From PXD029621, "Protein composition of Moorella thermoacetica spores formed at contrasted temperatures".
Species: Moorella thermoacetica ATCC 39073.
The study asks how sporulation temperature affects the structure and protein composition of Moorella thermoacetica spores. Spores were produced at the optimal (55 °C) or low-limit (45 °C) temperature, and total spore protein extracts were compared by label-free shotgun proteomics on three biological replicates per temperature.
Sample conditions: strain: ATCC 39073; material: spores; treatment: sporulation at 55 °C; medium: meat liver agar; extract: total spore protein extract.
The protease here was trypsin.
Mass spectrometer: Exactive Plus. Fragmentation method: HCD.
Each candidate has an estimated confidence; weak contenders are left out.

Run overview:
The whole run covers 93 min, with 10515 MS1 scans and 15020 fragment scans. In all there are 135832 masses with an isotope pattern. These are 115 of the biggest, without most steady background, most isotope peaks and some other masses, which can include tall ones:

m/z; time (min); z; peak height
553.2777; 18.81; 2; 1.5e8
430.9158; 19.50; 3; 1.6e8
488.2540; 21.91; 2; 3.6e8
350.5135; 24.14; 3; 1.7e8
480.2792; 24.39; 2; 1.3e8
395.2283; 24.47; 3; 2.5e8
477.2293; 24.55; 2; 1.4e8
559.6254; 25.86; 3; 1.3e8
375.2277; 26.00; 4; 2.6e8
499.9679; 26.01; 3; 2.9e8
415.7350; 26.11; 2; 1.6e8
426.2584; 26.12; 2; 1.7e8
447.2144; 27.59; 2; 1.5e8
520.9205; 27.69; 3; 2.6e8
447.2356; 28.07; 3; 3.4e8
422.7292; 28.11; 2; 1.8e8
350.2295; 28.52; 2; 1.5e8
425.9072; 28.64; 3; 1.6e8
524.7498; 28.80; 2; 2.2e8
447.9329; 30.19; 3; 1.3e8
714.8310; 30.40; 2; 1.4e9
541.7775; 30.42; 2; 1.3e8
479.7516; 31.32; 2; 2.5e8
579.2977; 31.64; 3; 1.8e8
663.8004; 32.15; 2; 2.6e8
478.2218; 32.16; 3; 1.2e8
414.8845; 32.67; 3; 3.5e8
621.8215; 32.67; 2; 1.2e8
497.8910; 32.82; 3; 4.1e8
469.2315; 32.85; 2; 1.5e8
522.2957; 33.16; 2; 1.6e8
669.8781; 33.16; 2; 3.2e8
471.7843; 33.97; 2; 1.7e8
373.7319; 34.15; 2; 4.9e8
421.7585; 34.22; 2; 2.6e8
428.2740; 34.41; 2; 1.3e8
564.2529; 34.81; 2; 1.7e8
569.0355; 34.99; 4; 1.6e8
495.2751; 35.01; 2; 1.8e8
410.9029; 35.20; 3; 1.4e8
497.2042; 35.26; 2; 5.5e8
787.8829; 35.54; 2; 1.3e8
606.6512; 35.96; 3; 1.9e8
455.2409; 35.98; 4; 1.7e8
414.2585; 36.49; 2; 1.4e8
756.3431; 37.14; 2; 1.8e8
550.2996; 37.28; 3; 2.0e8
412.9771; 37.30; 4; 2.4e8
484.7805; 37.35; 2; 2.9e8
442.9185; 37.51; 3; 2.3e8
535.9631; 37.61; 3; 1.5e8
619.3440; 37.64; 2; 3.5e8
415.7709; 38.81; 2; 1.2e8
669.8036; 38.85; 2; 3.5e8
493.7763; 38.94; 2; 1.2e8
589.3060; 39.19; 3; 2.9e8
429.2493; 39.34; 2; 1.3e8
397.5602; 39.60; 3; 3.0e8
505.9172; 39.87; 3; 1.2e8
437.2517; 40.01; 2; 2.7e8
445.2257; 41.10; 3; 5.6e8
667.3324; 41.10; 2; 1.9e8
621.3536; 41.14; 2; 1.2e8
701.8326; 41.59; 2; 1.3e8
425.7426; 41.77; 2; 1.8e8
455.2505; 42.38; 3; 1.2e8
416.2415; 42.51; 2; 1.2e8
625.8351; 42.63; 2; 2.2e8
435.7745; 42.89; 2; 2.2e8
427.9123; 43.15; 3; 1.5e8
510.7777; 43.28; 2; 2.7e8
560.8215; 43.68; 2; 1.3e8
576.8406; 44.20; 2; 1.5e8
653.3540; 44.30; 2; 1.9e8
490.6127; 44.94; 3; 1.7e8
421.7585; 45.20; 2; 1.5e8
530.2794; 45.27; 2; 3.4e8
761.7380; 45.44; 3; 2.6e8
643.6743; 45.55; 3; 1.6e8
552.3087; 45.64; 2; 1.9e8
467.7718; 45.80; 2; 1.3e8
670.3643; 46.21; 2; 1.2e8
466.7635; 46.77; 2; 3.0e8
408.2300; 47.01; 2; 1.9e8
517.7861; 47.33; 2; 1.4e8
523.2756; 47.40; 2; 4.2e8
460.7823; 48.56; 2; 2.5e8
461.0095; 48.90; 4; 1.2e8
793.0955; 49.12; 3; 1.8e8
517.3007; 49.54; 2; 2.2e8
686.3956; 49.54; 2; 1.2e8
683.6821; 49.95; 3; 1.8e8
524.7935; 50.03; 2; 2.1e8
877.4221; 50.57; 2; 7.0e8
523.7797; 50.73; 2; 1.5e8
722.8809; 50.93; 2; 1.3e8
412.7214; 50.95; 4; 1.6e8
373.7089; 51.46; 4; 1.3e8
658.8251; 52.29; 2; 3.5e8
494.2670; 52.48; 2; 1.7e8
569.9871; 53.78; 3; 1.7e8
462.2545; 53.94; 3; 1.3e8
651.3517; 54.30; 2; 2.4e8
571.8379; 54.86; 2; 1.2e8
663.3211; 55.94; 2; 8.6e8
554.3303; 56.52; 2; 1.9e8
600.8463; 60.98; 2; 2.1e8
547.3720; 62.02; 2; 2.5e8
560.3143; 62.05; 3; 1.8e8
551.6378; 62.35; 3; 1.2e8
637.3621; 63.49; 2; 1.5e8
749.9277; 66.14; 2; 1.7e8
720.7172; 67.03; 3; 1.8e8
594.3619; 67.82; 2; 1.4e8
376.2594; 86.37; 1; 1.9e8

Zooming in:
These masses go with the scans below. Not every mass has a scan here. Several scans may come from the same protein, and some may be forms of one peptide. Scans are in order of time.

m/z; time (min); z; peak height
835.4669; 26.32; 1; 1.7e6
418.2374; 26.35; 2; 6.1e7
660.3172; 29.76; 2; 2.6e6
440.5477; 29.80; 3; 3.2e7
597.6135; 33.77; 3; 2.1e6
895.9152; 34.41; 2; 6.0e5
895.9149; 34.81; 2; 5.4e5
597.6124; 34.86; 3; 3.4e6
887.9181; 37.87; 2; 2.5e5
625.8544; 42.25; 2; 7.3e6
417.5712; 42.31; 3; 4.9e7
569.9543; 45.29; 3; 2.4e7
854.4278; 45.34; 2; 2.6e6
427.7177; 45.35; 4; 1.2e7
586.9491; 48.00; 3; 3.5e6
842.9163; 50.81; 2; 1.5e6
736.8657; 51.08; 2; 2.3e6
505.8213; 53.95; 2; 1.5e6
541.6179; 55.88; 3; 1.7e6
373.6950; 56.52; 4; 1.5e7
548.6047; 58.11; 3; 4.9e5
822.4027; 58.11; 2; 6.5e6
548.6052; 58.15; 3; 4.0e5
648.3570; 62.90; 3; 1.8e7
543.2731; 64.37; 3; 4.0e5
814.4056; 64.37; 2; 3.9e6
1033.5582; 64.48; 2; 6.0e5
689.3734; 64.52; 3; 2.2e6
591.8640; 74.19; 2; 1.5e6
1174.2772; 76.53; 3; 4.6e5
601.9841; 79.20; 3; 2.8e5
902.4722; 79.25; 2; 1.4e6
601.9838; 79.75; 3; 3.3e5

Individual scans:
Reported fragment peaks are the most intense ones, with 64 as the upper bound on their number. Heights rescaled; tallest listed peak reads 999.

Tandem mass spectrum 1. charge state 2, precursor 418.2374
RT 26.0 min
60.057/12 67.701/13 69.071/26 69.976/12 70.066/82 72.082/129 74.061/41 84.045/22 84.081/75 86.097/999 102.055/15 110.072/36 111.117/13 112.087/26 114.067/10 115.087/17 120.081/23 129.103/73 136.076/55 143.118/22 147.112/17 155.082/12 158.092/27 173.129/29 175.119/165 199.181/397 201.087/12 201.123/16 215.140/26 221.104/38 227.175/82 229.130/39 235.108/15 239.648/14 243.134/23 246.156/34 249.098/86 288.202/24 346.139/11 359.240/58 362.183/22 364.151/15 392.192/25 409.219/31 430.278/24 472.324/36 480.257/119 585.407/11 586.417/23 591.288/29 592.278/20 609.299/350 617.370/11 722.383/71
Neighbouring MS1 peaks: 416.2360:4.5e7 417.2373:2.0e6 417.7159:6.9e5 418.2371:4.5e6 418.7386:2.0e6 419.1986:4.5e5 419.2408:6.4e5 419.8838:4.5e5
Likeliest peptide: IIEAYAR (0.99)
Protein: Nitric oxide reductase (fprA, Q9FDN7)
Peaks accounted for: 86.097 -> imm(L/I) | 199.181 -> a2 | 609.299 -> y5 | 175.119 -> y1 | 480.257 -> y4 | 227.175 -> b2 | 722.383 -> y6 | 136.076 -> imm(Y) | 229.130 -> y2-NH3 | 246.156 -> y2 | 409.219 -> y3 | 591.288 -> y5-H2O | 158.092 -> y1-NH3 | 215.140 -> IE-CO internal | 112.087 -> imm(R-NH3) | 392.192 -> y3-NH3 | 243.134 -> IE internal | 84.045 -> imm(E-H2O) | 592.278 -> y5-NH3 | 364.151 -> EAY internal | 235.108 -> AY internal | 102.055 -> imm(E) | 201.087 -> EA internal | 346.139 -> EAY-H2O internal

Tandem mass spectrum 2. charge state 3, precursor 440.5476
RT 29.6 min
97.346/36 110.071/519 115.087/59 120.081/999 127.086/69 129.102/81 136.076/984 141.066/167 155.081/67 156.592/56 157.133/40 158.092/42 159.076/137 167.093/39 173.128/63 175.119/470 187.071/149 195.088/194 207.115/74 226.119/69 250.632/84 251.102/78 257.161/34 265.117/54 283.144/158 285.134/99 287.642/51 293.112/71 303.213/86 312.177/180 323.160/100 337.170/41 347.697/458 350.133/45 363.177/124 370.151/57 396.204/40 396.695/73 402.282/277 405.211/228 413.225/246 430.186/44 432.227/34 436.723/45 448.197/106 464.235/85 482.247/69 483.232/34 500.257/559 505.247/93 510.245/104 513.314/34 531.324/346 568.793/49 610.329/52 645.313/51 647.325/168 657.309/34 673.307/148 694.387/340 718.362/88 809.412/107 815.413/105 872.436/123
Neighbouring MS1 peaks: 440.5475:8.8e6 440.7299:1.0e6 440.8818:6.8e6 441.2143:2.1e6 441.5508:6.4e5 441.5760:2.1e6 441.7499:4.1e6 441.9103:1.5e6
Likeliest peptide: YFHGPAFSTHR (0.99)
Protein: Nitric oxide reductase (fprA, Q9FDN7)
Peaks accounted for: 120.081 -> imm(F) | 136.076 -> imm(Y) | 500.257 -> y4 | 110.071 -> imm(H) | 175.119 -> y1 | 413.225 -> y3 | 195.088 -> HG internal | 312.177 -> y2 | 647.325 -> y5 | 283.144 -> a2 | 673.307 -> b6 | 363.177 -> HGPA internal | 872.436 -> y8 | 448.197 -> b3 | 815.413 -> y7 | 285.134 -> FH internal | 505.247 -> y9 2+ | 718.362 -> y6 | 250.632 -> y4 2+ | 207.115 -> y3 2+ | 226.119 -> GPA internal | 127.086 -> GP-CO internal | 482.247 -> y4-H2O | 155.081 -> GP internal | 156.592 -> y2 2+ | 645.313 -> a6 | 436.723 -> y8 2+ | 430.186 -> b3-H2O | 158.092 -> y1-NH3 | 337.170 -> y9 3+ | 167.093 -> HG-CO internal | 483.232 -> y4-NH3

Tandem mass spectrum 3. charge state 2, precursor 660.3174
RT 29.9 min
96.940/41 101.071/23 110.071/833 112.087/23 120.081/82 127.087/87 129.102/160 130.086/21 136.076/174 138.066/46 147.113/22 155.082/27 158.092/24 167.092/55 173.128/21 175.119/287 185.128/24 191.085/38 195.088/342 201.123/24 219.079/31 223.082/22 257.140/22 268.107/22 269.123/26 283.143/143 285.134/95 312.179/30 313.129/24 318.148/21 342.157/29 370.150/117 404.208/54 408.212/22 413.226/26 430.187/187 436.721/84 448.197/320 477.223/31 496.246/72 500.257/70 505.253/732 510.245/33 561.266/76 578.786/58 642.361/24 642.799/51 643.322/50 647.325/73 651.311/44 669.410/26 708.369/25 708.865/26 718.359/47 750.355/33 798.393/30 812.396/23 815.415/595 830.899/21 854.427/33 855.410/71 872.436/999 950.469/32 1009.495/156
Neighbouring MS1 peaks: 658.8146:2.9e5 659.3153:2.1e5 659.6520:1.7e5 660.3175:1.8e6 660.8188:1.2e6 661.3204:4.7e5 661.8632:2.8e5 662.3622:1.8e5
The same neutral mass as scan 2, in a different charge state and at about the same time. The peaks in common include that scan's y3, y4, y5, y6, y7, y8, y8 2+ and y9 2+.
Likeliest peptide: YFHGPAFSTHR (0.99)
Protein: Nitric oxide reductase (fprA, Q9FDN7)
Peaks accounted for: 872.436 -> y8 | 110.071 -> imm(H) | 505.253 -> y9 2+ | 815.415 -> y7 | 195.088 -> HG internal | 448.197 -> b3 | 175.119 -> y1 | 430.187 -> b3-H2O | 136.076 -> imm(Y) | 1009.495 -> y9 | 283.143 -> a2 | 285.134 -> FH internal | 127.087 -> GP-CO internal | 436.721 -> y8 2+ | 120.081 -> imm(F) | 647.325 -> y5 | 496.246 -> y9-H2O 2+ | 855.410 -> y8-NH3 | 500.257 -> y4 | 578.786 -> y10 2+ | 167.092 -> HG-CO internal | 718.359 -> y6 | 651.311 -> parent-H2O 2+ | 854.427 -> y8-H2O | 312.179 -> y2 | 798.393 -> y7-NH3 | 342.157 -> FHG internal | 155.082 -> GP internal | 413.226 -> y3 | 158.092 -> y1-NH3 | 112.087 -> imm(R-NH3) | 257.140 -> FH-CO internal | 408.212 -> y7 2+

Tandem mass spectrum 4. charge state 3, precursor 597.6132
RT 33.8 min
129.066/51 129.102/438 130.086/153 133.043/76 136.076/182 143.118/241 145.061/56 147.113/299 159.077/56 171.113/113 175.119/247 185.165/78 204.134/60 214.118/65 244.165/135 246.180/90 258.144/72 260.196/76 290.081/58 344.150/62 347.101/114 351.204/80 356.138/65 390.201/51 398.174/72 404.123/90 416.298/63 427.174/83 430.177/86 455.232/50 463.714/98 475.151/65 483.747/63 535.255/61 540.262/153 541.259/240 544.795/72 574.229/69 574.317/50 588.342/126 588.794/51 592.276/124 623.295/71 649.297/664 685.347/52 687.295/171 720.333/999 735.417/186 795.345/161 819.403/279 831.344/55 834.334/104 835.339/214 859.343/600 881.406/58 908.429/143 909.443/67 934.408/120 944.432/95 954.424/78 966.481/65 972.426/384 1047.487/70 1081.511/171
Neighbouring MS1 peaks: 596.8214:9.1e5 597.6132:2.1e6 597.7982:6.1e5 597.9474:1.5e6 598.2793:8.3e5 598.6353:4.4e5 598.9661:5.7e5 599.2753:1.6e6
Likeliest peptide: M[Oxidation]AHALM[Oxidation]DGLVAGGC[Carbamidomethyl]EVK (0.99)
Protein: Nitric oxide reductase (fprA, Q9FDN7)
Peaks accounted for: 720.333 -> y7 | 649.297 -> y6 | 859.343 -> b8 | 129.102 -> y1-H2O | 972.426 -> b9 | 147.113 -> y1 | 819.403 -> y8 | 143.118 -> GL-CO internal | 687.295 -> b6 | 795.345 -> b8-CH4SO | 130.086 -> y1-NH3 | 540.262 -> b5 | 908.429 -> b9-CH4SO | 592.276 -> y5 | 347.101 -> GC[Carbamidomethyl]E internal | 171.113 -> GL internal | 944.432 -> a9 | 404.123 -> GGC[Carbamidomethyl]E internal | 246.180 -> y2 | 430.177 -> b8 2+ | 427.174 -> b4 | 954.424 -> b9-H2O | 133.043 -> imm(C(cam)) | 623.295 -> b6-CH4SO | 356.138 -> b3 | 344.150 -> b6 2+ | 535.255 -> y4 | 290.081 -> C[Carbamidomethyl]E internal | 831.344 -> a8 | 129.066 -> AG internal

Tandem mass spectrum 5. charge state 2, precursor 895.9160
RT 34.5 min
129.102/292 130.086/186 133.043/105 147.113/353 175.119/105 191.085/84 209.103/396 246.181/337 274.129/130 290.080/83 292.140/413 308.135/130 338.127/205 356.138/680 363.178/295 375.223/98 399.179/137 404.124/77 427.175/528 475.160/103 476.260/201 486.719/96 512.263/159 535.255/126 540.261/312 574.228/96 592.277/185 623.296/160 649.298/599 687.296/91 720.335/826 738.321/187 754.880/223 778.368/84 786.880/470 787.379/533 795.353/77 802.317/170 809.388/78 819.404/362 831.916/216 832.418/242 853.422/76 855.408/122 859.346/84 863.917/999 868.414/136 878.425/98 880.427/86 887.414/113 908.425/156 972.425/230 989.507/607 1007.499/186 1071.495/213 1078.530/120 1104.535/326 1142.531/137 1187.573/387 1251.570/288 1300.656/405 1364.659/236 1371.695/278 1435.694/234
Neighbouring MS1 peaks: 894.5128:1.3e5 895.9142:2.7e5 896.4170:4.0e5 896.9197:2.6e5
The same neutral mass as scan 4, in a different charge state. Recurring here: scan 4's b9, y1, y2, y4, y5, y6, y7 and y8.
Likeliest peptide: M[Oxidation]AHALM[Oxidation]DGLVAGGC[Carbamidomethyl]EVK (0.99)
Protein: Nitric oxide reductase (fprA, Q9FDN7)
Peaks accounted for: 863.917 -> parent-CH4SO 2+ | 720.335 -> y7 | 356.138 -> b3 | 989.507 -> y10 | 649.298 -> y6 | 787.379 -> y15 2+ isotope | 427.175 -> b4 | 786.880 -> y15 2+ | 292.140 -> b3-CH4SO | 1300.656 -> y13-CH4SO | 209.103 -> AH internal | 1187.573 -> y12-CH4SO | 819.404 -> y8 | 147.113 -> y1 | 246.181 -> y2 | 1104.535 -> y11 | 540.261 -> b5 | 363.178 -> b4-CH4SO | 129.102 -> y1-H2O | 1251.570 -> y12 | 1371.695 -> y14-CH4SO | 1364.659 -> y13 | 1435.694 -> y14 | 972.425 -> b9 | 754.880 -> y15-CH4SO 2+ | 1071.495 -> b10 | 338.127 -> b3-H2O | 476.260 -> b5-CH4SO | 738.321 -> b7-CH4SO | 130.086 -> y1-NH3 | 1007.499 -> b10-CH4SO | 592.277 -> y5 | 802.317 -> b7 | 623.296 -> b6-CH4SO | 512.263 -> a5 | 908.425 -> b9-CH4SO | 1142.531 -> b11 | 399.179 -> a4 | 535.255 -> y4 | 1078.530 -> b11-CH4SO | 133.043 -> imm(C(cam)) | 375.223 -> y3 | 486.719 -> b9 2+ | 687.296 -> b6 | 778.368 -> y15-NH3 2+ | 191.085 -> a2 | 859.346 -> b8 | 290.080 -> C[Carbamidomethyl]E internal | 404.124 -> GGC[Carbamidomethyl]E internal

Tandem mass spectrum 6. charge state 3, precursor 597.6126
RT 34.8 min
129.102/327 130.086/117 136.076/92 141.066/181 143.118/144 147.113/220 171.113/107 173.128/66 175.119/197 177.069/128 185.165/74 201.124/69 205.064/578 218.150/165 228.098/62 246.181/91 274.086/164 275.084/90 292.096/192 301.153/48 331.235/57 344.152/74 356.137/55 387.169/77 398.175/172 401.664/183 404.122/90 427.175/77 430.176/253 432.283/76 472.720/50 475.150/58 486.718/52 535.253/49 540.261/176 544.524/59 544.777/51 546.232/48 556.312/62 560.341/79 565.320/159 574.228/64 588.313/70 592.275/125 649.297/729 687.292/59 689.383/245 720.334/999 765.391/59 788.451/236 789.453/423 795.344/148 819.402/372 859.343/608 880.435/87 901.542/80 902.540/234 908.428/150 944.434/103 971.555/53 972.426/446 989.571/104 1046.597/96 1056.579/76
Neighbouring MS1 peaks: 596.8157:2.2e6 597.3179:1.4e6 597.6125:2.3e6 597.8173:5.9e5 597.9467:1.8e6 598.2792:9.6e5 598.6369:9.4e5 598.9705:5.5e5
The same neutral mass as scan 5, in a different charge state and at about the same time. Recurring here: scan 5's b9 2+, y1, y2, y4, y5, y6, y7 and y8.
Likeliest peptide: M[Oxidation]AHALM[Oxidation]DGLVAGGC[Carbamidomethyl]EVK (0.99)
Protein: Nitric oxide reductase (fprA, Q9FDN7)
Peaks accounted for: 720.334 -> y7 | 649.297 -> y6 | 859.343 -> b8 | 972.426 -> b9 | 819.402 -> y8 | 129.102 -> y1-H2O | 430.176 -> b8 2+ | 147.113 -> y1 | 401.664 -> b7 2+ | 540.261 -> b5 | 908.428 -> b9-CH4SO | 795.344 -> b8-CH4SO | 143.118 -> GL-CO internal | 592.275 -> y5 | 130.086 -> y1-NH3 | 171.113 -> GL internal | 944.434 -> a9 | 246.181 -> y2 | 404.122 -> GGC[Carbamidomethyl]E internal | 427.175 -> b4 | 344.152 -> b6 2+ | 687.292 -> b6 | 356.137 -> b3 | 486.718 -> b9 2+ | 535.253 -> y4
Likely co-fragmented peptide: M[Oxidation]GSIVEQTIAK (2+), giving 205.064 -> b2 | 218.150 -> y2 | 292.096 -> b3 | 331.235 -> y3 | 432.283 -> y4 | 560.341 -> y5 | 689.383 -> y6 | 788.451 -> y7

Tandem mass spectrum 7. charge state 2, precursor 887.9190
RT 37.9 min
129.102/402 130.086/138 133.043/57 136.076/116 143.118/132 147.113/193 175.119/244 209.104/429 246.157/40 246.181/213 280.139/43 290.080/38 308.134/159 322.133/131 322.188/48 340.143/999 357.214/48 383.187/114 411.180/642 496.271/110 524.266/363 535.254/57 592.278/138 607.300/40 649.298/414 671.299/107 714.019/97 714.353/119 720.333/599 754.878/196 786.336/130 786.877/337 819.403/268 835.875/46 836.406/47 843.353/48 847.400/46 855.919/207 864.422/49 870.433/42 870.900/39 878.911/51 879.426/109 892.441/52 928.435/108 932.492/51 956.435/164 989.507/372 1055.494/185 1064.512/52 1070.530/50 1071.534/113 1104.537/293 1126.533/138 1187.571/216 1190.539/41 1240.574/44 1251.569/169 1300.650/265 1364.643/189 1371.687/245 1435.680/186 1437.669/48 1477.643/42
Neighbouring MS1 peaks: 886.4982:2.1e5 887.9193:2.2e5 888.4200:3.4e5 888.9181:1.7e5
Compared with scan 6, the neutral mass is about 15.99 Da lighter. Shared peaks include scan 6's y1, y2, y4, y5, y6, y7 and y8. Shifted by that mass: that scan's b3 to 340.143, b4 to 411.180, b5 to 524.266, b6 to 671.299, b8 to 843.353.
Likeliest peptide: MAHALM[Oxidation]DGLVAGGC[Carbamidomethyl]EVK (0.99)
Protein: Nitric oxide reductase (fprA, Q9FDN7)
Peaks accounted for: 340.143 -> b3 | 411.180 -> b4 | 720.333 -> y7 | 209.104 -> AH internal | 649.298 -> y6 | 129.102 -> y1-H2O | 989.507 -> y10 | 524.266 -> b5 | 786.877 -> y15 2+ | 1104.537 -> y11 | 819.403 -> y8 | 1300.650 -> y13-CH4SO | 1371.687 -> y14-CH4SO | 1187.571 -> y12-CH4SO | 246.181 -> y2 | 855.919 -> parent-CH4SO 2+ | 754.878 -> y15-CH4SO 2+ | 147.113 -> y1 | 1364.643 -> y13 | 1435.680 -> y14 | 1055.494 -> b10 | 1251.569 -> y12 | 956.435 -> b9 | 130.086 -> y1-NH3 | 592.278 -> y5 | 1126.533 -> b11 | 322.133 -> b3-H2O | 786.336 -> b7 | 383.187 -> a4 | 496.271 -> a5 | 928.435 -> a9 | 671.299 -> b6 | 133.043 -> imm(C(cam)) | 535.254 -> y4 | 932.492 -> y9 | 878.911 -> parent-H2O 2+ | 357.214 -> y3-H2O | 322.188 -> HAL internal | 843.353 -> b8 | 1240.574 -> b13 | 280.139 -> AHA internal | 607.300 -> b6-CH4SO | 290.080 -> C[Carbamidomethyl]E internal

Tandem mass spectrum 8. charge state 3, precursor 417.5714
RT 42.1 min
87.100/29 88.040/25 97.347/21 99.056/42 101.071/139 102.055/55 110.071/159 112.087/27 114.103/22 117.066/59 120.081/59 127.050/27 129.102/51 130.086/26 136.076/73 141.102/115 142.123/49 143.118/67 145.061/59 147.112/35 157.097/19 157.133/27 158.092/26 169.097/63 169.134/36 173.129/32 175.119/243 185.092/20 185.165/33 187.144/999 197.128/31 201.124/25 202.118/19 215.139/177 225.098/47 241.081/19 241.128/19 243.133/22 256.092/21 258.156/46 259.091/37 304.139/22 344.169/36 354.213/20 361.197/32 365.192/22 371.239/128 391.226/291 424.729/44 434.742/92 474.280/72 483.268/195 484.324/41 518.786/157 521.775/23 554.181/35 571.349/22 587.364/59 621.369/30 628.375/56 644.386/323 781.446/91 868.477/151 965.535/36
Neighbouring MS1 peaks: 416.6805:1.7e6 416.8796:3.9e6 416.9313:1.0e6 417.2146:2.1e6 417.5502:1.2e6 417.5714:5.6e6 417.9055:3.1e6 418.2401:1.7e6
Likeliest peptide: TIAPSHGIIWR (0.99)
Protein: Nitric oxide reductase (fprA, Q9FDN7)
Peaks accounted for: 187.144 -> a2 | 644.386 -> y5 | 391.226 -> y6 2+ | 175.119 -> y1 | 483.268 -> y8 2+ | 215.139 -> b2 | 110.071 -> imm(H) | 518.786 -> y9 2+ | 868.477 -> y7 | 141.102 -> AP-CO internal | 434.742 -> y7 2+ | 781.446 -> y6 | 474.280 -> y3 | 169.097 -> AP internal | 587.364 -> y4 | 225.098 -> SH internal | 344.169 -> y2-NH3 | 965.535 -> y8 | 361.197 -> y2 | 197.128 -> b2-H2O | 112.087 -> imm(R-NH3) | 158.092 -> y1-NH3 | 185.092 -> PS internal | 157.097 -> PS-CO internal

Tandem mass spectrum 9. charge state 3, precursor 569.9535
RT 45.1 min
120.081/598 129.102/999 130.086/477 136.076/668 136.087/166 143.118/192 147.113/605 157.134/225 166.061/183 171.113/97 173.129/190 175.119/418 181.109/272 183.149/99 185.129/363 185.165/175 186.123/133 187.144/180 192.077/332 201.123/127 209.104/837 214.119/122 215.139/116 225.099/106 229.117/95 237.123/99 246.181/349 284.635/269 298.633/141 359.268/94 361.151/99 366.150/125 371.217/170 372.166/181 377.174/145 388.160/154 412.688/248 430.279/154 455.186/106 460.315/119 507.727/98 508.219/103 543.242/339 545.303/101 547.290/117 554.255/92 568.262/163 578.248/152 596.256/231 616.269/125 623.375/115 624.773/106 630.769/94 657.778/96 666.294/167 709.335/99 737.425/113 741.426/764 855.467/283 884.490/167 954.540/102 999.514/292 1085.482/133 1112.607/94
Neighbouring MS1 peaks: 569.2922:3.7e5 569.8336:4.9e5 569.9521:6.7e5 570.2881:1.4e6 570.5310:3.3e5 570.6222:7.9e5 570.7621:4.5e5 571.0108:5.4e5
Likeliest peptide: AHYSHIDFNYTIVK (0.99)
Protein: Nitric oxide reductase (fprA, Q9FDN7)
Peaks accounted for: 129.102 -> y1-H2O | 209.104 -> b2 | 136.076 -> imm(Y) | 147.113 -> y1 | 120.081 -> imm(F) | 130.086 -> y1-NH3 | 246.181 -> y2 | 543.242 -> b9 2+ | 999.514 -> y8 | 181.109 -> a2 | 412.688 -> b7 2+ | 596.256 -> b5 | 372.166 -> b3 | 187.144 -> TI-CO internal | 666.294 -> b11-H2O 2+ | 884.490 -> y7 | 568.262 -> a5 | 388.160 -> HYS internal | 578.248 -> b5-H2O | 298.633 -> b5 2+ | 1085.482 -> b9 | 201.123 -> ID-CO internal | 616.269 -> b10-NH3 2+ | 460.315 -> y4 | 215.139 -> TI internal | 623.375 -> y5 | 737.425 -> y6 | 624.773 -> b10 2+ | 225.099 -> SH internal | 709.335 -> b6 | 229.117 -> ID internal | 1112.607 -> y9 | 359.268 -> y3

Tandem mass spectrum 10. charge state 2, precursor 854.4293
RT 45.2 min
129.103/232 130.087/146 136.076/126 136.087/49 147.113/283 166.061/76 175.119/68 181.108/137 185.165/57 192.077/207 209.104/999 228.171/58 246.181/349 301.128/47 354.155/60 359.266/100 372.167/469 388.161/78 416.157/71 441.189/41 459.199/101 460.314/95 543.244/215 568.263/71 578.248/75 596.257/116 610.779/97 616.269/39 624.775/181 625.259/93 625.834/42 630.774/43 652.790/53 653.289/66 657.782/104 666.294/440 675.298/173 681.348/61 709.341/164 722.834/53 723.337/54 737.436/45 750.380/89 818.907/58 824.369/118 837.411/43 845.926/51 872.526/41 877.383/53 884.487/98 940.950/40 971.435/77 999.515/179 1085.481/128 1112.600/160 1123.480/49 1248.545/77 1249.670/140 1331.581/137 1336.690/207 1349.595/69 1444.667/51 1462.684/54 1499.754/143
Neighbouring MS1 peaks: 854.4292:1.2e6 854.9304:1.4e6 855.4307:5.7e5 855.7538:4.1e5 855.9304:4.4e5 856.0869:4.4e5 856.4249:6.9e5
The same neutral mass as scan 9, in a different charge state and at about the same time. The peaks in common include that scan's b10 2+, y1, y2, y3, y4, y7, y8 and y9.
Likeliest peptide: AHYSHIDFNYTIVK (0.99)
Protein: Nitric oxide reductase (fprA, Q9FDN7)
Peaks accounted for: 209.104 -> b2 | 372.167 -> b3 | 666.294 -> b11-H2O 2+ | 246.181 -> y2 | 147.113 -> y1 | 129.103 -> y1-H2O | 543.244 -> b9 2+ | 1336.690 -> y11 | 624.775 -> b10 2+ | 999.515 -> y8 | 675.298 -> b11 2+ | 709.341 -> b6 | 1112.600 -> y9 | 130.087 -> y1-NH3 | 1499.754 -> y12 | 1249.670 -> y10 | 181.108 -> a2 | 1331.581 -> b11-H2O | 1085.481 -> b9 | 136.076 -> imm(Y) | 824.369 -> b7 | 596.257 -> b5 | 459.199 -> b4 | 359.266 -> y3 | 884.487 -> y7 | 460.314 -> y4 | 750.380 -> y12 2+ | 388.161 -> HYS internal | 971.435 -> b8 | 1248.545 -> b10 | 578.248 -> b5-H2O | 568.263 -> a5 | 1349.595 -> b11 | 681.348 -> a6 | 354.155 -> b3-H2O | 228.171 -> y2-H2O | 818.907 -> y13 2+ | 723.337 -> b12-H2O 2+ isotope | 1462.684 -> b12 | 722.834 -> b12-H2O 2+ | 1444.667 -> b12-H2O | 301.128 -> HY internal | 441.189 -> b4-H2O

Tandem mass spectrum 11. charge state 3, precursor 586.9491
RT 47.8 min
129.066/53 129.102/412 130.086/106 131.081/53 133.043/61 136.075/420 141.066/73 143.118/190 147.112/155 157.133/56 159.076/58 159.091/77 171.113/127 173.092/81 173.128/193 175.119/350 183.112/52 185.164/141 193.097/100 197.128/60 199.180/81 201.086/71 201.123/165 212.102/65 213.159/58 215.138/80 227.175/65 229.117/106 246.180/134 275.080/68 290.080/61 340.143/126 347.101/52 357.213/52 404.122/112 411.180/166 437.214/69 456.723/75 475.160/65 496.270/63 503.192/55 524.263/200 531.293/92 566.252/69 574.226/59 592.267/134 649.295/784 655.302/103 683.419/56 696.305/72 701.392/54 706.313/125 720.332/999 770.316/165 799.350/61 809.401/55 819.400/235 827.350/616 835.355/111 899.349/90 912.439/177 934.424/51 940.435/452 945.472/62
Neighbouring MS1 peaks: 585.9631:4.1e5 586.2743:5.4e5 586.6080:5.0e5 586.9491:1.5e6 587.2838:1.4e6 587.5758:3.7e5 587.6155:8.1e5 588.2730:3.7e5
Against scan 7, this peptide measures about 16.00 Da lighter. Recurring here: scan 7's b3, b4, b5, y1, y2, y6, y7 and y8. Moved by the same mass: scan 7's b6 to 655.302, b8 to 827.350, b9 to 940.435.
Likeliest peptide: MAHALMDGLVAGGC[Carbamidomethyl]EVK (0.99)
Protein: Nitric oxide reductase (fprA, Q9FDN7)
Peaks accounted for: 720.332 -> y7 | 649.295 -> y6 | 827.350 -> b8 | 940.435 -> b9 | 129.102 -> y1-H2O | 819.400 -> y8 | 524.263 -> b5 | 143.118 -> GL-CO internal | 912.439 -> a9 | 411.180 -> b4 | 201.123 -> EV-CO internal | 147.112 -> y1 | 185.164 -> LV-CO internal | 246.180 -> y2 | 171.113 -> GL internal | 340.143 -> b3 | 404.122 -> GGC[Carbamidomethyl]E internal | 130.086 -> y1-NH3 | 229.117 -> EV internal | 655.302 -> b6 | 275.080 -> GGC[Carbamidomethyl] internal | 496.270 -> a5 | 133.043 -> imm(C(cam)) | 290.080 -> C[Carbamidomethyl]E internal | 213.159 -> LV internal | 129.066 -> AG internal | 357.213 -> y3-H2O | 347.101 -> GC[Carbamidomethyl]E internal

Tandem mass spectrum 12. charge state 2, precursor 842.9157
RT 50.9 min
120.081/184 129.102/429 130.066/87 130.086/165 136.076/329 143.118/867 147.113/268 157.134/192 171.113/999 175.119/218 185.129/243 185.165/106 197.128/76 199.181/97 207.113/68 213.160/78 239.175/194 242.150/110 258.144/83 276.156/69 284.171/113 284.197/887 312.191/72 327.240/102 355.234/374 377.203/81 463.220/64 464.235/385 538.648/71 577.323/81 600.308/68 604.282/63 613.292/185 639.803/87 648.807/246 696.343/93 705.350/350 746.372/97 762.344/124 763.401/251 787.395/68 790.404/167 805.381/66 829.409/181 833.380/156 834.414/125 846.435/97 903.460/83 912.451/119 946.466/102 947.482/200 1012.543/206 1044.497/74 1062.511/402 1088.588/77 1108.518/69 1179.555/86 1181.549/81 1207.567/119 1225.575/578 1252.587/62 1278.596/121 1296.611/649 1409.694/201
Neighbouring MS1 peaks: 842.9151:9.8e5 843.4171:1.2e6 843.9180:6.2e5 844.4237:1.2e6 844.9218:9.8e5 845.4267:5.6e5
Likeliest peptide: AVIAYD[Carbamidomethyl]TMWLSTEK (0.40); or AVIAYDTM[Carbamidomethyl]WLSTEK (0.30)
Protein: Nitric oxide reductase (fprA, Q9FDN7), if the peptide is right
Peaks accounted for, taking the likeliest candidate: 171.113 -> b2 | 284.197 -> b3 | 143.118 -> a2 | 129.102 -> y1-H2O | 464.235 -> y4 | 355.234 -> b4 | 136.076 -> imm(Y) | 147.113 -> y1 | 763.401 -> y6 | 185.129 -> IA internal | 157.134 -> IA-CO internal | 130.086 -> y1-NH3 | 185.165 -> VI-CO internal | 327.240 -> a4 | 746.372 -> y6-NH3 | 258.144 -> y2-H2O | 377.203 -> y3 | 577.323 -> y5 | 213.160 -> VI internal | 1108.518 -> b9 | 276.156 -> y2

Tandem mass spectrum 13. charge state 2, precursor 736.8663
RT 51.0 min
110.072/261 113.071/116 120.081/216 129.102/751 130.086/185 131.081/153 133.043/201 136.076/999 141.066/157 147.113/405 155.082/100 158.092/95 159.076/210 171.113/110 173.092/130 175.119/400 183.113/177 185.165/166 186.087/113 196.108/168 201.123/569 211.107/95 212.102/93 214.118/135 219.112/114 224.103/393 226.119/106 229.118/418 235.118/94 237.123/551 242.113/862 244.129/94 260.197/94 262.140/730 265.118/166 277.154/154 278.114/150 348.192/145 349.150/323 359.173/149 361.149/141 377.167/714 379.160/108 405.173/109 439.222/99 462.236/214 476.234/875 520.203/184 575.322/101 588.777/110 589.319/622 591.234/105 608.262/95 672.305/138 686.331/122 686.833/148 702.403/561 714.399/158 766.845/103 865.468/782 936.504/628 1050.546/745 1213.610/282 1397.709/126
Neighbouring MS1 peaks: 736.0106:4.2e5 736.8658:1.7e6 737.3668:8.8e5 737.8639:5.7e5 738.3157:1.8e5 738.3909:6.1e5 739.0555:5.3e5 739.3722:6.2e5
Likeliest peptide: GTTYNAYLIVDDK (0.99)
Protein: Nitric oxide reductase (fprA, Q9FDN7)
Peaks accounted for: 136.076 -> imm(Y) | 476.234 -> y4 | 242.113 -> b3-H2O | 865.468 -> y7 | 129.102 -> y1-H2O | 1050.546 -> y9 | 262.140 -> y2 | 377.167 -> y3 | 936.504 -> y8 | 589.319 -> y5 | 702.403 -> y6 | 237.123 -> TY-CO internal | 147.113 -> y1 | 349.150 -> YNA internal | 1213.610 -> y10 | 462.236 -> NAYL internal | 159.076 -> b2 | 130.086 -> y1-NH3 | 520.203 -> b5-NH3 | 265.118 -> TY internal | 141.066 -> b2-H2O | 277.154 -> YL internal | 131.081 -> a2 | 278.114 -> YN internal | 348.192 -> AYL internal | 361.149 -> TYN-H2O internal | 186.087 -> NA internal | 405.173 -> b4-H2O | 379.160 -> TYN internal | 158.092 -> NA-CO internal | 608.262 -> b6 | 244.129 -> y2-H2O

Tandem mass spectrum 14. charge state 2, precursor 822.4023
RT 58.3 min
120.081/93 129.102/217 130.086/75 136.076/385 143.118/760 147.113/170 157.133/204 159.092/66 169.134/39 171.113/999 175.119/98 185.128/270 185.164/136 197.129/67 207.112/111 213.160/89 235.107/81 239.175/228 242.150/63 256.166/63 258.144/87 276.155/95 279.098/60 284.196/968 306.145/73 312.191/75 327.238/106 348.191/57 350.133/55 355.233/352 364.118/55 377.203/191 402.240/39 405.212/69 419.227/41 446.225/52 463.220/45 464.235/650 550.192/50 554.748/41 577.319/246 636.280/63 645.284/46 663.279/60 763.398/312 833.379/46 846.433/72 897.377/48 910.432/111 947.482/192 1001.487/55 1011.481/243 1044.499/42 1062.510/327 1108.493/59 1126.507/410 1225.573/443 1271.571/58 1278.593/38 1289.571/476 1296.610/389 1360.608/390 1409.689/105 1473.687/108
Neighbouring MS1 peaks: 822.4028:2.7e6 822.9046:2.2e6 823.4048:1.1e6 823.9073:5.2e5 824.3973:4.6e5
Likeliest peptide: AVIAYDTM[Oxidation]WLSTEK (0.99)
Protein: Nitric oxide reductase (fprA, Q9FDN7)
Peaks accounted for: 171.113 -> b2 | 284.196 -> b3 | 143.118 -> a2 | 464.235 -> y4 | 1289.571 -> y10 | 1225.573 -> y10-CH4SO | 1126.507 -> y9 | 1360.608 -> y11 | 1296.610 -> y11-CH4SO | 136.076 -> imm(Y) | 355.233 -> b4 | 1062.510 -> y9-CH4SO | 763.398 -> y6 | 185.128 -> IA internal | 577.319 -> y5 | 1011.481 -> y8 | 129.102 -> y1-H2O | 157.133 -> IA-CO internal | 947.482 -> y8-CH4SO | 377.203 -> y3 | 147.113 -> y1 | 185.164 -> VI-CO internal | 207.112 -> AY-CO internal | 910.432 -> y7 | 1473.687 -> y12 | 327.238 -> a4 | 1409.689 -> y12-CH4SO | 276.155 -> y2 | 213.160 -> VI internal | 258.144 -> y2-H2O | 235.107 -> AY internal | 130.086 -> y1-NH3 | 846.433 -> y7-CH4SO | 159.092 -> imm(W) | 636.280 -> y10-H2O 2+ | 279.098 -> YD internal | 1108.493 -> y9-H2O | 1271.571 -> y10-H2O | 348.191 -> IAY internal | 364.118 -> DTM[Oxidation] internal | 350.133 -> AYD internal | 446.225 -> y4-H2O | 550.192 -> DTM[Oxidation]W internal | 645.284 -> y10 2+ | 463.220 -> IAYD internal | 554.748 -> y9-H2O 2+

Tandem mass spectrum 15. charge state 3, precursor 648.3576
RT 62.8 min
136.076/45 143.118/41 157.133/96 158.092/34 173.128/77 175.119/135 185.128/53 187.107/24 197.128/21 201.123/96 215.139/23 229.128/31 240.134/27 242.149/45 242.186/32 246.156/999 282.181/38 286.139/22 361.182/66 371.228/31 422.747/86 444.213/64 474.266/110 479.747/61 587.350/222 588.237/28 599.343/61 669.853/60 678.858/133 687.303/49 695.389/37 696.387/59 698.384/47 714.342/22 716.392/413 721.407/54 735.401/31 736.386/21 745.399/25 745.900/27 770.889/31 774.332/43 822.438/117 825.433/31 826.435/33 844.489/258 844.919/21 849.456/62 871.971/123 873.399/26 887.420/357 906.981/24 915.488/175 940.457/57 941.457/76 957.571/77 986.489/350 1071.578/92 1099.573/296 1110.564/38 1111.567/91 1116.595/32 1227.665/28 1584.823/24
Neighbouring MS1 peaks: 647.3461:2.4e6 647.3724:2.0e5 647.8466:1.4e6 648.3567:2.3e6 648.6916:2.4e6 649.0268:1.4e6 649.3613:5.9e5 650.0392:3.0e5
Likeliest peptide: LSVSDRNDVIKEILDAR (0.50); or LSVSDRNDVLKEILDAR (0.50)
Protein: Nitric oxide reductase (fprA, Q9FDN7)
Peaks accounted for, taking the likeliest candidate: 246.156 -> y2 | 716.392 -> y6 | 887.420 -> b8 | 986.489 -> b9 | 1099.573 -> b10 | 844.489 -> y7 | 587.350 -> y5 | 915.488 -> y16 2+ | 175.119 -> y1 | 678.858 -> b12 2+ | 871.971 -> y15 2+ | 822.438 -> y14 2+ | 474.266 -> y4 | 201.123 -> b2 | 1071.578 -> a10 | 422.747 -> y7 2+ | 173.128 -> a2 | 957.571 -> y8 | 361.182 -> y3 | 444.213 -> b8 2+ | 849.456 -> b15 2+ | 669.853 -> b12-H2O 2+ | 721.407 -> y12 2+ | 698.384 -> y6-H2O | 282.181 -> b3-H2O | 158.092 -> y1-NH3 | 242.186 -> IK internal | 229.128 -> y2-NH3 | 371.228 -> IKE internal | 735.401 -> b13 2+ | 1227.665 -> b11 | 187.107 -> SV internal | 906.981 -> y16-NH3 2+

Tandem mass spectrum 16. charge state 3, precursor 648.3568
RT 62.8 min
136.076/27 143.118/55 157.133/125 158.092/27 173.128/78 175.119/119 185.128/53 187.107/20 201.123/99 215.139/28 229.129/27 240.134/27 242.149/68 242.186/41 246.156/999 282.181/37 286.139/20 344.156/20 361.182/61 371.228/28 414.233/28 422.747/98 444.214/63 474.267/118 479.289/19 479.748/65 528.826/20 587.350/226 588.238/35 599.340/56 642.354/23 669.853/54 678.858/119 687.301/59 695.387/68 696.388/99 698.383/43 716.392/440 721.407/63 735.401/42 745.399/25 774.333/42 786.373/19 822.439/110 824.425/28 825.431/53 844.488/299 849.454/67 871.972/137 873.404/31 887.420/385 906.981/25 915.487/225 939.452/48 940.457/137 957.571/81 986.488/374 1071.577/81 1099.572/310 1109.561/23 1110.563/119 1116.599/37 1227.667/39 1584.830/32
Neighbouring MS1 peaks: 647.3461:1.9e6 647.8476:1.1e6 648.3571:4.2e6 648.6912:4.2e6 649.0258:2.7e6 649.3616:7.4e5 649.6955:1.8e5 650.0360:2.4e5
Likeliest peptide: LSVSDRNDVIKEILDAR (0.50); or LSVSDRNDVLKEILDAR (0.50)
Protein: Nitric oxide reductase (fprA, Q9FDN7)
Peaks accounted for, taking the likeliest candidate: 246.156 -> y2 | 716.392 -> y6 | 887.420 -> b8 | 986.488 -> b9 | 1099.572 -> b10 | 844.488 -> y7 | 587.350 -> y5 | 915.487 -> y16 2+ | 871.972 -> y15 2+ | 175.119 -> y1 | 678.858 -> b12 2+ | 474.267 -> y4 | 822.439 -> y14 2+ | 201.123 -> b2 | 422.747 -> y7 2+ | 957.571 -> y8 | 1071.577 -> a10 | 173.128 -> a2 | 849.454 -> b15 2+ | 721.407 -> y12 2+ | 444.214 -> b8 2+ | 361.182 -> y3 | 669.853 -> b12-H2O 2+ | 698.383 -> y6-H2O | 735.401 -> b13 2+ | 242.186 -> IK internal | 1227.667 -> b11 | 282.181 -> b3-H2O | 414.233 -> y7-NH3 2+ | 371.228 -> IKE internal | 229.129 -> y2-NH3 | 158.092 -> y1-NH3 | 906.981 -> y16-NH3 2+ | 642.354 -> parent-H2O 3+ | 187.107 -> SV internal | 344.156 -> y3-NH3 | 528.826 -> y9 2+ | 479.289 -> y8 2+

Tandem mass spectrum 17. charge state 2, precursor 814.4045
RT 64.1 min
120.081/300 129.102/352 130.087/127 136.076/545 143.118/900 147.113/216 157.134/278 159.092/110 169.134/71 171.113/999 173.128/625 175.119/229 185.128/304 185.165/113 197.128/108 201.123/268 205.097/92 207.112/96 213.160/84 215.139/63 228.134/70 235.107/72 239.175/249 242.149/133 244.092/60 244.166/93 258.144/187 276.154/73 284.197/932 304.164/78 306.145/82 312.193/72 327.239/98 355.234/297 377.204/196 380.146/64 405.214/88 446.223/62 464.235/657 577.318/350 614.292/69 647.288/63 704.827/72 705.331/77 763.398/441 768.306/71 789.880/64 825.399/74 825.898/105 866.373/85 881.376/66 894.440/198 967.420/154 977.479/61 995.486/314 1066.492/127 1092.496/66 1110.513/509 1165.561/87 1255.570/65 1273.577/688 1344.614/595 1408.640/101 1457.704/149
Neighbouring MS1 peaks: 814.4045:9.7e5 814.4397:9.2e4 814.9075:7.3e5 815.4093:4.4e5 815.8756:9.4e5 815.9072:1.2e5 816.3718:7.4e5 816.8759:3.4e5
Compared with scan 14, the neutral mass is about 16.00 Da lighter. Recurring here: scan 14's b3, b4, y1, y2, y3, y4, y5 and y6. Moved by the same mass: scan 14's y7 to 894.440, y8 to 995.486, y9 to 1110.513, y10 to 1273.577, y11 to 1344.614.
Likeliest peptide: AVIAYDTMWLSTEK (0.99)
Protein: Nitric oxide reductase (fprA, Q9FDN7)
Peaks accounted for: 171.113 -> b2 | 284.197 -> b3 | 143.118 -> a2 | 1273.577 -> y10 | 464.235 -> y4 | 173.128 -> LS-CO internal | 1344.614 -> y11 | 136.076 -> imm(Y) | 1110.513 -> y9 | 763.398 -> y6 | 129.102 -> y1-H2O | 577.318 -> y5 | 995.486 -> y8 | 185.128 -> IA internal | 355.234 -> b4 | 157.134 -> IA-CO internal | 201.123 -> LS internal | 147.113 -> y1 | 894.440 -> y7 | 377.204 -> y3 | 258.144 -> y2-H2O | 1457.704 -> y12 | 130.087 -> y1-NH3 | 185.165 -> VI-CO internal | 159.092 -> imm(W) | 327.239 -> a4 | 207.112 -> AY-CO internal | 213.160 -> VI internal | 276.154 -> y2 | 235.107 -> AY internal | 1092.496 -> y9-H2O | 1255.570 -> y10-H2O | 380.146 -> YDT internal | 446.223 -> y4-H2O | 977.479 -> y8-H2O

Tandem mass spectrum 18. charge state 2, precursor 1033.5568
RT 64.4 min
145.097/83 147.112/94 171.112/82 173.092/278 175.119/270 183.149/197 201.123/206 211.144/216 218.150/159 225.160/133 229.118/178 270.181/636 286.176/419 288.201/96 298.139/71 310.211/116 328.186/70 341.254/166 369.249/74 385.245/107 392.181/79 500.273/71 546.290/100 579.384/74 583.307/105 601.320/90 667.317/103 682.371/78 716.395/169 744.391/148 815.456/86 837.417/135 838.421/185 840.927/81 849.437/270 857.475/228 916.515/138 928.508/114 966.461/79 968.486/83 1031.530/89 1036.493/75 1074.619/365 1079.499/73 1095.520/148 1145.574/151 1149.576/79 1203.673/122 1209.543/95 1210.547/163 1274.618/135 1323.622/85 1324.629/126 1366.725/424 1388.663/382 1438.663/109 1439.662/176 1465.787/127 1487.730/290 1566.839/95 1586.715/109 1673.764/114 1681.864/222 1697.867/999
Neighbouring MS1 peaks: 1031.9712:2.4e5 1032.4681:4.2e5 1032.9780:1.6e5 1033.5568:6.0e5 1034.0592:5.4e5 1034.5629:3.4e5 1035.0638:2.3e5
Likeliest peptide: TALVDTVYEPFKEELIAK (0.99)
Protein: Nitric oxide reductase (fprA, Q9FDN7)
Peaks accounted for: 1366.725 -> y11 | 286.176 -> b3 | 1074.619 -> y9 | 173.092 -> b2 | 1681.864 -> y14 | 201.123 -> y2-NH3 | 218.150 -> y2 | 744.391 -> PFKEEL internal | 1465.787 -> y12 | 385.245 -> b4 | 583.307 -> b6-H2O | 1566.839 -> y13 | 147.112 -> y1 | 601.320 -> b6 | 145.097 -> a2 | 392.181 -> VYE internal | 682.371 -> b7-H2O | 500.273 -> b5 | 328.186 -> LVD internal
Likely co-fragmented peptide: LGVVPIVNENDTVAVEEIR (2+), giving 171.112 -> b2 | 175.119 -> y1 | 270.181 -> b3 | 288.201 -> y2 | 369.249 -> b4 | 546.290 -> y4 | 579.384 -> b6 | 716.395 -> y6 | 815.456 -> y7 | 916.515 -> y8 | 1031.530 -> y9 | 1145.574 -> y10 | 1274.618 -> y11 | 1388.663 -> y12 | 1487.730 -> y13 | 1697.867 -> y15

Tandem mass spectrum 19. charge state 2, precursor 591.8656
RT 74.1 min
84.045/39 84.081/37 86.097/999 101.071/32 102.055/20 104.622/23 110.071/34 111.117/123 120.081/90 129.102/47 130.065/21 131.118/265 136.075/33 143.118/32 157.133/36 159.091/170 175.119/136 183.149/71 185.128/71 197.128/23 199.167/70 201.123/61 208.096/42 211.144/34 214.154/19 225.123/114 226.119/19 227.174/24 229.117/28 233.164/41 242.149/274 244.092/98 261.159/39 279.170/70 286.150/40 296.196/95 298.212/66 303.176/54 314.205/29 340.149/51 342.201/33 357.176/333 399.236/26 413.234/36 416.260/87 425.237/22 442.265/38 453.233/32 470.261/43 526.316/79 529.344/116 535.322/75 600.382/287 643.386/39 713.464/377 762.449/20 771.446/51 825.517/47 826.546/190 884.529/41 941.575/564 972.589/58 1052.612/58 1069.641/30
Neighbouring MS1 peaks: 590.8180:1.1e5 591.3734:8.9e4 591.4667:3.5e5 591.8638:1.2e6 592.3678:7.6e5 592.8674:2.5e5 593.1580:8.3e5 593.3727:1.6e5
Likeliest peptide: LQDILALLQR (0.99)
Protein: Uncharacterized protein (Moth_1158, Q2RJB7)
Peaks accounted for: 86.097 -> imm(L/I) | 941.575 -> y8 | 713.464 -> y6 | 357.176 -> b3 | 600.382 -> y5 | 242.149 -> b2 | 826.546 -> y7 | 175.119 -> y1 | 529.344 -> y4 | 225.123 -> b2-NH3 | 244.092 -> QD internal | 416.260 -> y3 | 526.316 -> y9-H2O 2+ | 535.322 -> y9 2+ | 185.128 -> LA internal | 298.212 -> ILA internal | 201.123 -> DI-CO internal | 1052.612 -> y9-NH3 | 303.176 -> y2 | 340.149 -> b3-NH3 | 470.261 -> b4 | 286.150 -> y2-NH3 | 84.045 -> imm(Q-NH3) | 442.265 -> a4 | 157.133 -> LA-CO internal | 342.201 -> DIL internal | 101.071 -> imm(Q) | 453.233 -> b4-NH3 | 1069.641 -> y9 | 229.117 -> DI internal | 399.236 -> y3-NH3 | 227.174 -> IL internal | 214.154 -> a2

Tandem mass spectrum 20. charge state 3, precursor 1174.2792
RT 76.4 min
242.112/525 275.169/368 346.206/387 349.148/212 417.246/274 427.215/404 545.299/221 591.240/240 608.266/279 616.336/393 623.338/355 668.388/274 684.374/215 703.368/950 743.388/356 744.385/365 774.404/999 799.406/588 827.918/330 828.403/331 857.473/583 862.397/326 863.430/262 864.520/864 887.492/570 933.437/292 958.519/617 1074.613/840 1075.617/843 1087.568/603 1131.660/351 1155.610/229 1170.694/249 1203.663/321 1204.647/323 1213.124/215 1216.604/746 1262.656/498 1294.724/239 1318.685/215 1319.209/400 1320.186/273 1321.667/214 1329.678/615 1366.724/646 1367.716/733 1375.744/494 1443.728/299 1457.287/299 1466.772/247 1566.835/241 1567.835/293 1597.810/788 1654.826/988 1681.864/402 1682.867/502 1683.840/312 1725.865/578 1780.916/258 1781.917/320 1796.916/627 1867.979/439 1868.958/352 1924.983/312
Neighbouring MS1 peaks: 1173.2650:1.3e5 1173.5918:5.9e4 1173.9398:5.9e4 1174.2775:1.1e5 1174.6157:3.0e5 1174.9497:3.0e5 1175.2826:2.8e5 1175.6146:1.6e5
Likeliest peptide: GTTYNAYLIVDDKTALVDTVYEPFKEELIAK isolated at M+1 (0.90)
Protein: Nitric oxide reductase (fprA, Q9FDN7)
Peaks accounted for: 1075.617 -> y9 isotope | 1074.613 -> y9 | 1367.716 -> y11 isotope | 1366.724 -> y11 | 1087.568 -> y28 3+ | 242.112 -> b3-H2O | 1682.867 -> y14 isotope | 1681.864 -> y14 | 1203.663 -> y10 | 1781.917 -> y15 isotope | 1567.835 -> y13 isotope | 608.266 -> b6 | 1780.916 -> y15 | 1566.835 -> y13 | 591.240 -> b6-NH3 | 1318.685 -> y23 2+

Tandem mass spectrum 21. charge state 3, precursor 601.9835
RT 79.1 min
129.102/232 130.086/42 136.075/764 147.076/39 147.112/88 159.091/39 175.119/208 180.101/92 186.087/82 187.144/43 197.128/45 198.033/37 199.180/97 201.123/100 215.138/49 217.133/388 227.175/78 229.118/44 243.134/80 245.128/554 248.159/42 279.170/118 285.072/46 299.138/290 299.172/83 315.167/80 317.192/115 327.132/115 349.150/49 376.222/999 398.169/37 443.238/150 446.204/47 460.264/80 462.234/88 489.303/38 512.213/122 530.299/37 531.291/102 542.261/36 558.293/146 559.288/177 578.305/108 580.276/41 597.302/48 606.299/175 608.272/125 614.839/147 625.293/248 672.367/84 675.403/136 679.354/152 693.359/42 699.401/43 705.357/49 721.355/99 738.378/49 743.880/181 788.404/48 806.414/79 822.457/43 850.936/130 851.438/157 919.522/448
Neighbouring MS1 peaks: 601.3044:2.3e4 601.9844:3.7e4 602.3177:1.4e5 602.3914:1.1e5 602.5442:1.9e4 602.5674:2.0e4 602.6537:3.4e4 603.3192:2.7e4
Likeliest peptide: YYANILM[Oxidation]PFSNLITK (0.99)
Protein: Nitric oxide reductase (fprA, Q9FDN7)
Peaks accounted for: 136.075 -> imm(Y) | 919.522 -> y8 | 299.138 -> a2 | 625.293 -> b5 | 129.102 -> y1-H2O | 559.288 -> PFSNL internal | 675.403 -> y6 | 608.272 -> b5-NH3 | 512.213 -> b4 | 327.132 -> b2 | 721.355 -> b6-NH3 | 147.112 -> y1 | 462.234 -> YANI internal | 672.367 -> PFSNLI internal | 299.172 -> ANI internal | 315.167 -> SNL internal | 460.264 -> y8 2+ | 738.378 -> b6 | 349.150 -> YAN internal | 597.302 -> a5 | 446.204 -> PFSN internal | 130.086 -> y1-NH3 | 248.159 -> y2 | 398.169 -> b3

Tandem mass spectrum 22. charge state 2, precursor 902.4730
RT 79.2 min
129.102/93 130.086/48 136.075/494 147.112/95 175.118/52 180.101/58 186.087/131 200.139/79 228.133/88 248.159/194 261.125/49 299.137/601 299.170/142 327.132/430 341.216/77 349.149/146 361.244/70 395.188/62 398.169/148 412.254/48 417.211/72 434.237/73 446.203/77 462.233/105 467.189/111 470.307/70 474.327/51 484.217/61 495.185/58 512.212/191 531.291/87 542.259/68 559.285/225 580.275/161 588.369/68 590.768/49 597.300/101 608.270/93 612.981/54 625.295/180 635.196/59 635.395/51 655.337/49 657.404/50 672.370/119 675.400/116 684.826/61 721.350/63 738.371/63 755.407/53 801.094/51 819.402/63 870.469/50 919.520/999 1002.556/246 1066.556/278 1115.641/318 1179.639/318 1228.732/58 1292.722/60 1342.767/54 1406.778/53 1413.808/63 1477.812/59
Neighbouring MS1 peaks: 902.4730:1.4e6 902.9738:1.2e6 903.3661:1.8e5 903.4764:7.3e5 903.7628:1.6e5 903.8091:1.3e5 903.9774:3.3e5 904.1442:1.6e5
Same neutral mass as scan 21, in a different charge state and at about the same time. Recurring here: scan 21's b2, b3, b4, b5, y1, y2, y6 and y8.
Likeliest peptide: YYANILM[Oxidation]PFSNLITK (0.99)
Protein: Nitric oxide reductase (fprA, Q9FDN7)
Peaks accounted for: 919.520 -> y8 | 299.137 -> a2 | 136.075 -> imm(Y) | 327.132 -> b2 | 1179.639 -> y10 | 1115.641 -> y10-CH4SO | 1066.556 -> y9 | 1002.556 -> y9-CH4SO | 559.285 -> PFSNL internal | 248.159 -> y2 | 512.212 -> b4 | 625.295 -> b5 | 398.169 -> b3 | 349.149 -> YAN internal | 299.170 -> ANI internal | 186.087 -> AN internal | 672.370 -> PFSNLI internal | 675.400 -> y6 | 462.233 -> YANI internal | 597.300 -> a5 | 147.112 -> y1 | 129.102 -> y1-H2O | 608.270 -> b5-NH3 | 228.133 -> NI internal | 200.139 -> NI-CO internal | 341.216 -> NIL internal | 446.203 -> PFSN internal | 361.244 -> y3 | 588.369 -> y5 | 1413.808 -> y13-CH4SO | 721.350 -> b6-NH3 | 484.217 -> a4 | 1292.722 -> y11 | 1477.812 -> y13 | 1228.732 -> y11-CH4SO | 495.185 -> b4-NH3 | 1342.767 -> y12-CH4SO | 1406.778 -> y12 | 474.327 -> y4 | 870.469 -> parent-CH4SO 2+ | 261.125 -> LM[Oxidation] internal | 130.086 -> y1-NH3 | 412.254 -> ANIL internal

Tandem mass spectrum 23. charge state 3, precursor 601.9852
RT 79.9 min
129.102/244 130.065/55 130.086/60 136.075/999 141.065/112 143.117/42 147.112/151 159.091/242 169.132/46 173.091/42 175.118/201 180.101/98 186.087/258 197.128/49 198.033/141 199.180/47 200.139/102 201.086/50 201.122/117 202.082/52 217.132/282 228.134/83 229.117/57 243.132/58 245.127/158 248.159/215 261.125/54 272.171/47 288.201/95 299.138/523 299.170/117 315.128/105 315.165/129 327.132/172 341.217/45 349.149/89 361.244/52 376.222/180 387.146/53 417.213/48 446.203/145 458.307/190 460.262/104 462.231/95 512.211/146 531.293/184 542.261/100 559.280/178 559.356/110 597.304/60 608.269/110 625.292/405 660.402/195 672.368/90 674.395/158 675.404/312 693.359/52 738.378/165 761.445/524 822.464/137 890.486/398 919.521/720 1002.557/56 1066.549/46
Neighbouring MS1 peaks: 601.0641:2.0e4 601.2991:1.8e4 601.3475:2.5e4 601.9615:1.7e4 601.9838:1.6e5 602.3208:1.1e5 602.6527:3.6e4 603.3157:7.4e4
The same neutral mass as scan 22, at another charge. The peaks in common include scan 22's b4, b5, y1, y2, y3, y6, y8 and y9.
Likeliest peptide: YYANILM[Oxidation]PFSNLITK (0.99)
Protein: Nitric oxide reductase (fprA, Q9FDN7)
Peaks accounted for: 136.075 -> imm(Y) | 919.521 -> y8 | 299.138 -> a2 | 625.292 -> b5 | 675.404 -> y6 | 217.132 -> PF-CO internal | 186.087 -> AN internal | 129.102 -> y1-H2O | 248.159 -> y2 | 327.132 -> b2 | 738.378 -> b6 | 245.127 -> PF internal | 147.112 -> y1 | 512.211 -> b4 | 446.203 -> PFSN internal | 822.464 -> y7 | 315.165 -> SNL internal | 299.170 -> ANI internal | 608.269 -> b5-NH3 | 460.262 -> y8 2+ | 200.139 -> NI-CO internal | 462.231 -> YANI internal | 672.368 -> PFSNLI internal | 349.149 -> YAN internal | 228.134 -> NI internal | 597.304 -> a5 | 130.086 -> y1-NH3 | 1002.557 -> y9-CH4SO | 261.125 -> LM[Oxidation] internal | 361.244 -> y3 | 202.082 -> SN internal | 1066.549 -> y9 | 341.217 -> NIL internal

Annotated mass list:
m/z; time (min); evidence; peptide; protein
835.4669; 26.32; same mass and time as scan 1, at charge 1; IIEAYAR; fprA
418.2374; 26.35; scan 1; IIEAYAR; fprA
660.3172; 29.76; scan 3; YFHGPAFSTHR; fprA
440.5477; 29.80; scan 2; YFHGPAFSTHR; fprA
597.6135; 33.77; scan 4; M[Oxidation]AHALM[Oxidation]DGLVAGGC[Carbamidomethyl]EVK; fprA
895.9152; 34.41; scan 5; M[Oxidation]AHALM[Oxidation]DGLVAGGC[Carbamidomethyl]EVK; fprA
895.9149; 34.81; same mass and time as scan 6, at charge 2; M[Oxidation]AHALM[Oxidation]DGLVAGGC[Carbamidomethyl]EVK; fprA
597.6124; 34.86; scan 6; M[Oxidation]AHALM[Oxidation]DGLVAGGC[Carbamidomethyl]EVK; fprA
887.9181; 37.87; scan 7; MAHALM[Oxidation]DGLVAGGC[Carbamidomethyl]EVK; fprA
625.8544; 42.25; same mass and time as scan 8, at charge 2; TIAPSHGIIWR; fprA
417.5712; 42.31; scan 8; TIAPSHGIIWR; fprA
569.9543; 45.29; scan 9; AHYSHIDFNYTIVK; fprA
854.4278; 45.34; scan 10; AHYSHIDFNYTIVK; fprA
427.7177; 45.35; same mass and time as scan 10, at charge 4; AHYSHIDFNYTIVK; fprA
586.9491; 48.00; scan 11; MAHALMDGLVAGGC[Carbamidomethyl]EVK; fprA
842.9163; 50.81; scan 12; AVIAYD[Carbamidomethyl]TMWLSTEK (only a guess); fprA, if the peptide is right
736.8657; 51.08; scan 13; GTTYNAYLIVDDK; fprA
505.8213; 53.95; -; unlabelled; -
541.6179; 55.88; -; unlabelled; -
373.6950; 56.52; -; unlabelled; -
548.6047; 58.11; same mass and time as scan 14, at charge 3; AVIAYDTM[Oxidation]WLSTEK; fprA
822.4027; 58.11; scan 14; AVIAYDTM[Oxidation]WLSTEK; fprA
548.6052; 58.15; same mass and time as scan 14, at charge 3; AVIAYDTM[Oxidation]WLSTEK; fprA
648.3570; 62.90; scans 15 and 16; LSVSDRNDVIKEILDAR (I or L uncertain); fprA
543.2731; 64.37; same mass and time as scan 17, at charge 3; AVIAYDTMWLSTEK; fprA
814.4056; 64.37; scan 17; AVIAYDTMWLSTEK; fprA
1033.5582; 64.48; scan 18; TALVDTVYEPFKEELIAK; fprA
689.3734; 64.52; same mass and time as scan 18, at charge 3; TALVDTVYEPFKEELIAK; fprA
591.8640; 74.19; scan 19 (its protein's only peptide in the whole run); LQDILALLQR; Uncharacterized protein (Q2RJB7) (rests on one peptide)
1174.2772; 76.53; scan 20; GTTYNAYLIVDDKTALVDTVYEPFKEELIAK isolated at M+1; fprA
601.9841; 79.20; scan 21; YYANILM[Oxidation]PFSNLITK; fprA
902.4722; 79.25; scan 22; YYANILM[Oxidation]PFSNLITK; fprA
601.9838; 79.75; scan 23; YYANILM[Oxidation]PFSNLITK; fprA

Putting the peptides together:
- Scans 1, 2, 3, 4, 5, 6, 7, 8, 9, 10, 11, 13, 14, 15, 16, 17, 18, 20, 21, 22 and 23: 11 peptides of Nitric oxide reductase (fprA, Q9FDN7). These scans cover residues 23-64, 114-127, 195-209, 223-233, 239-245, 255-285 and 289-305 of its 399 residues. Scan 12 may belong here too.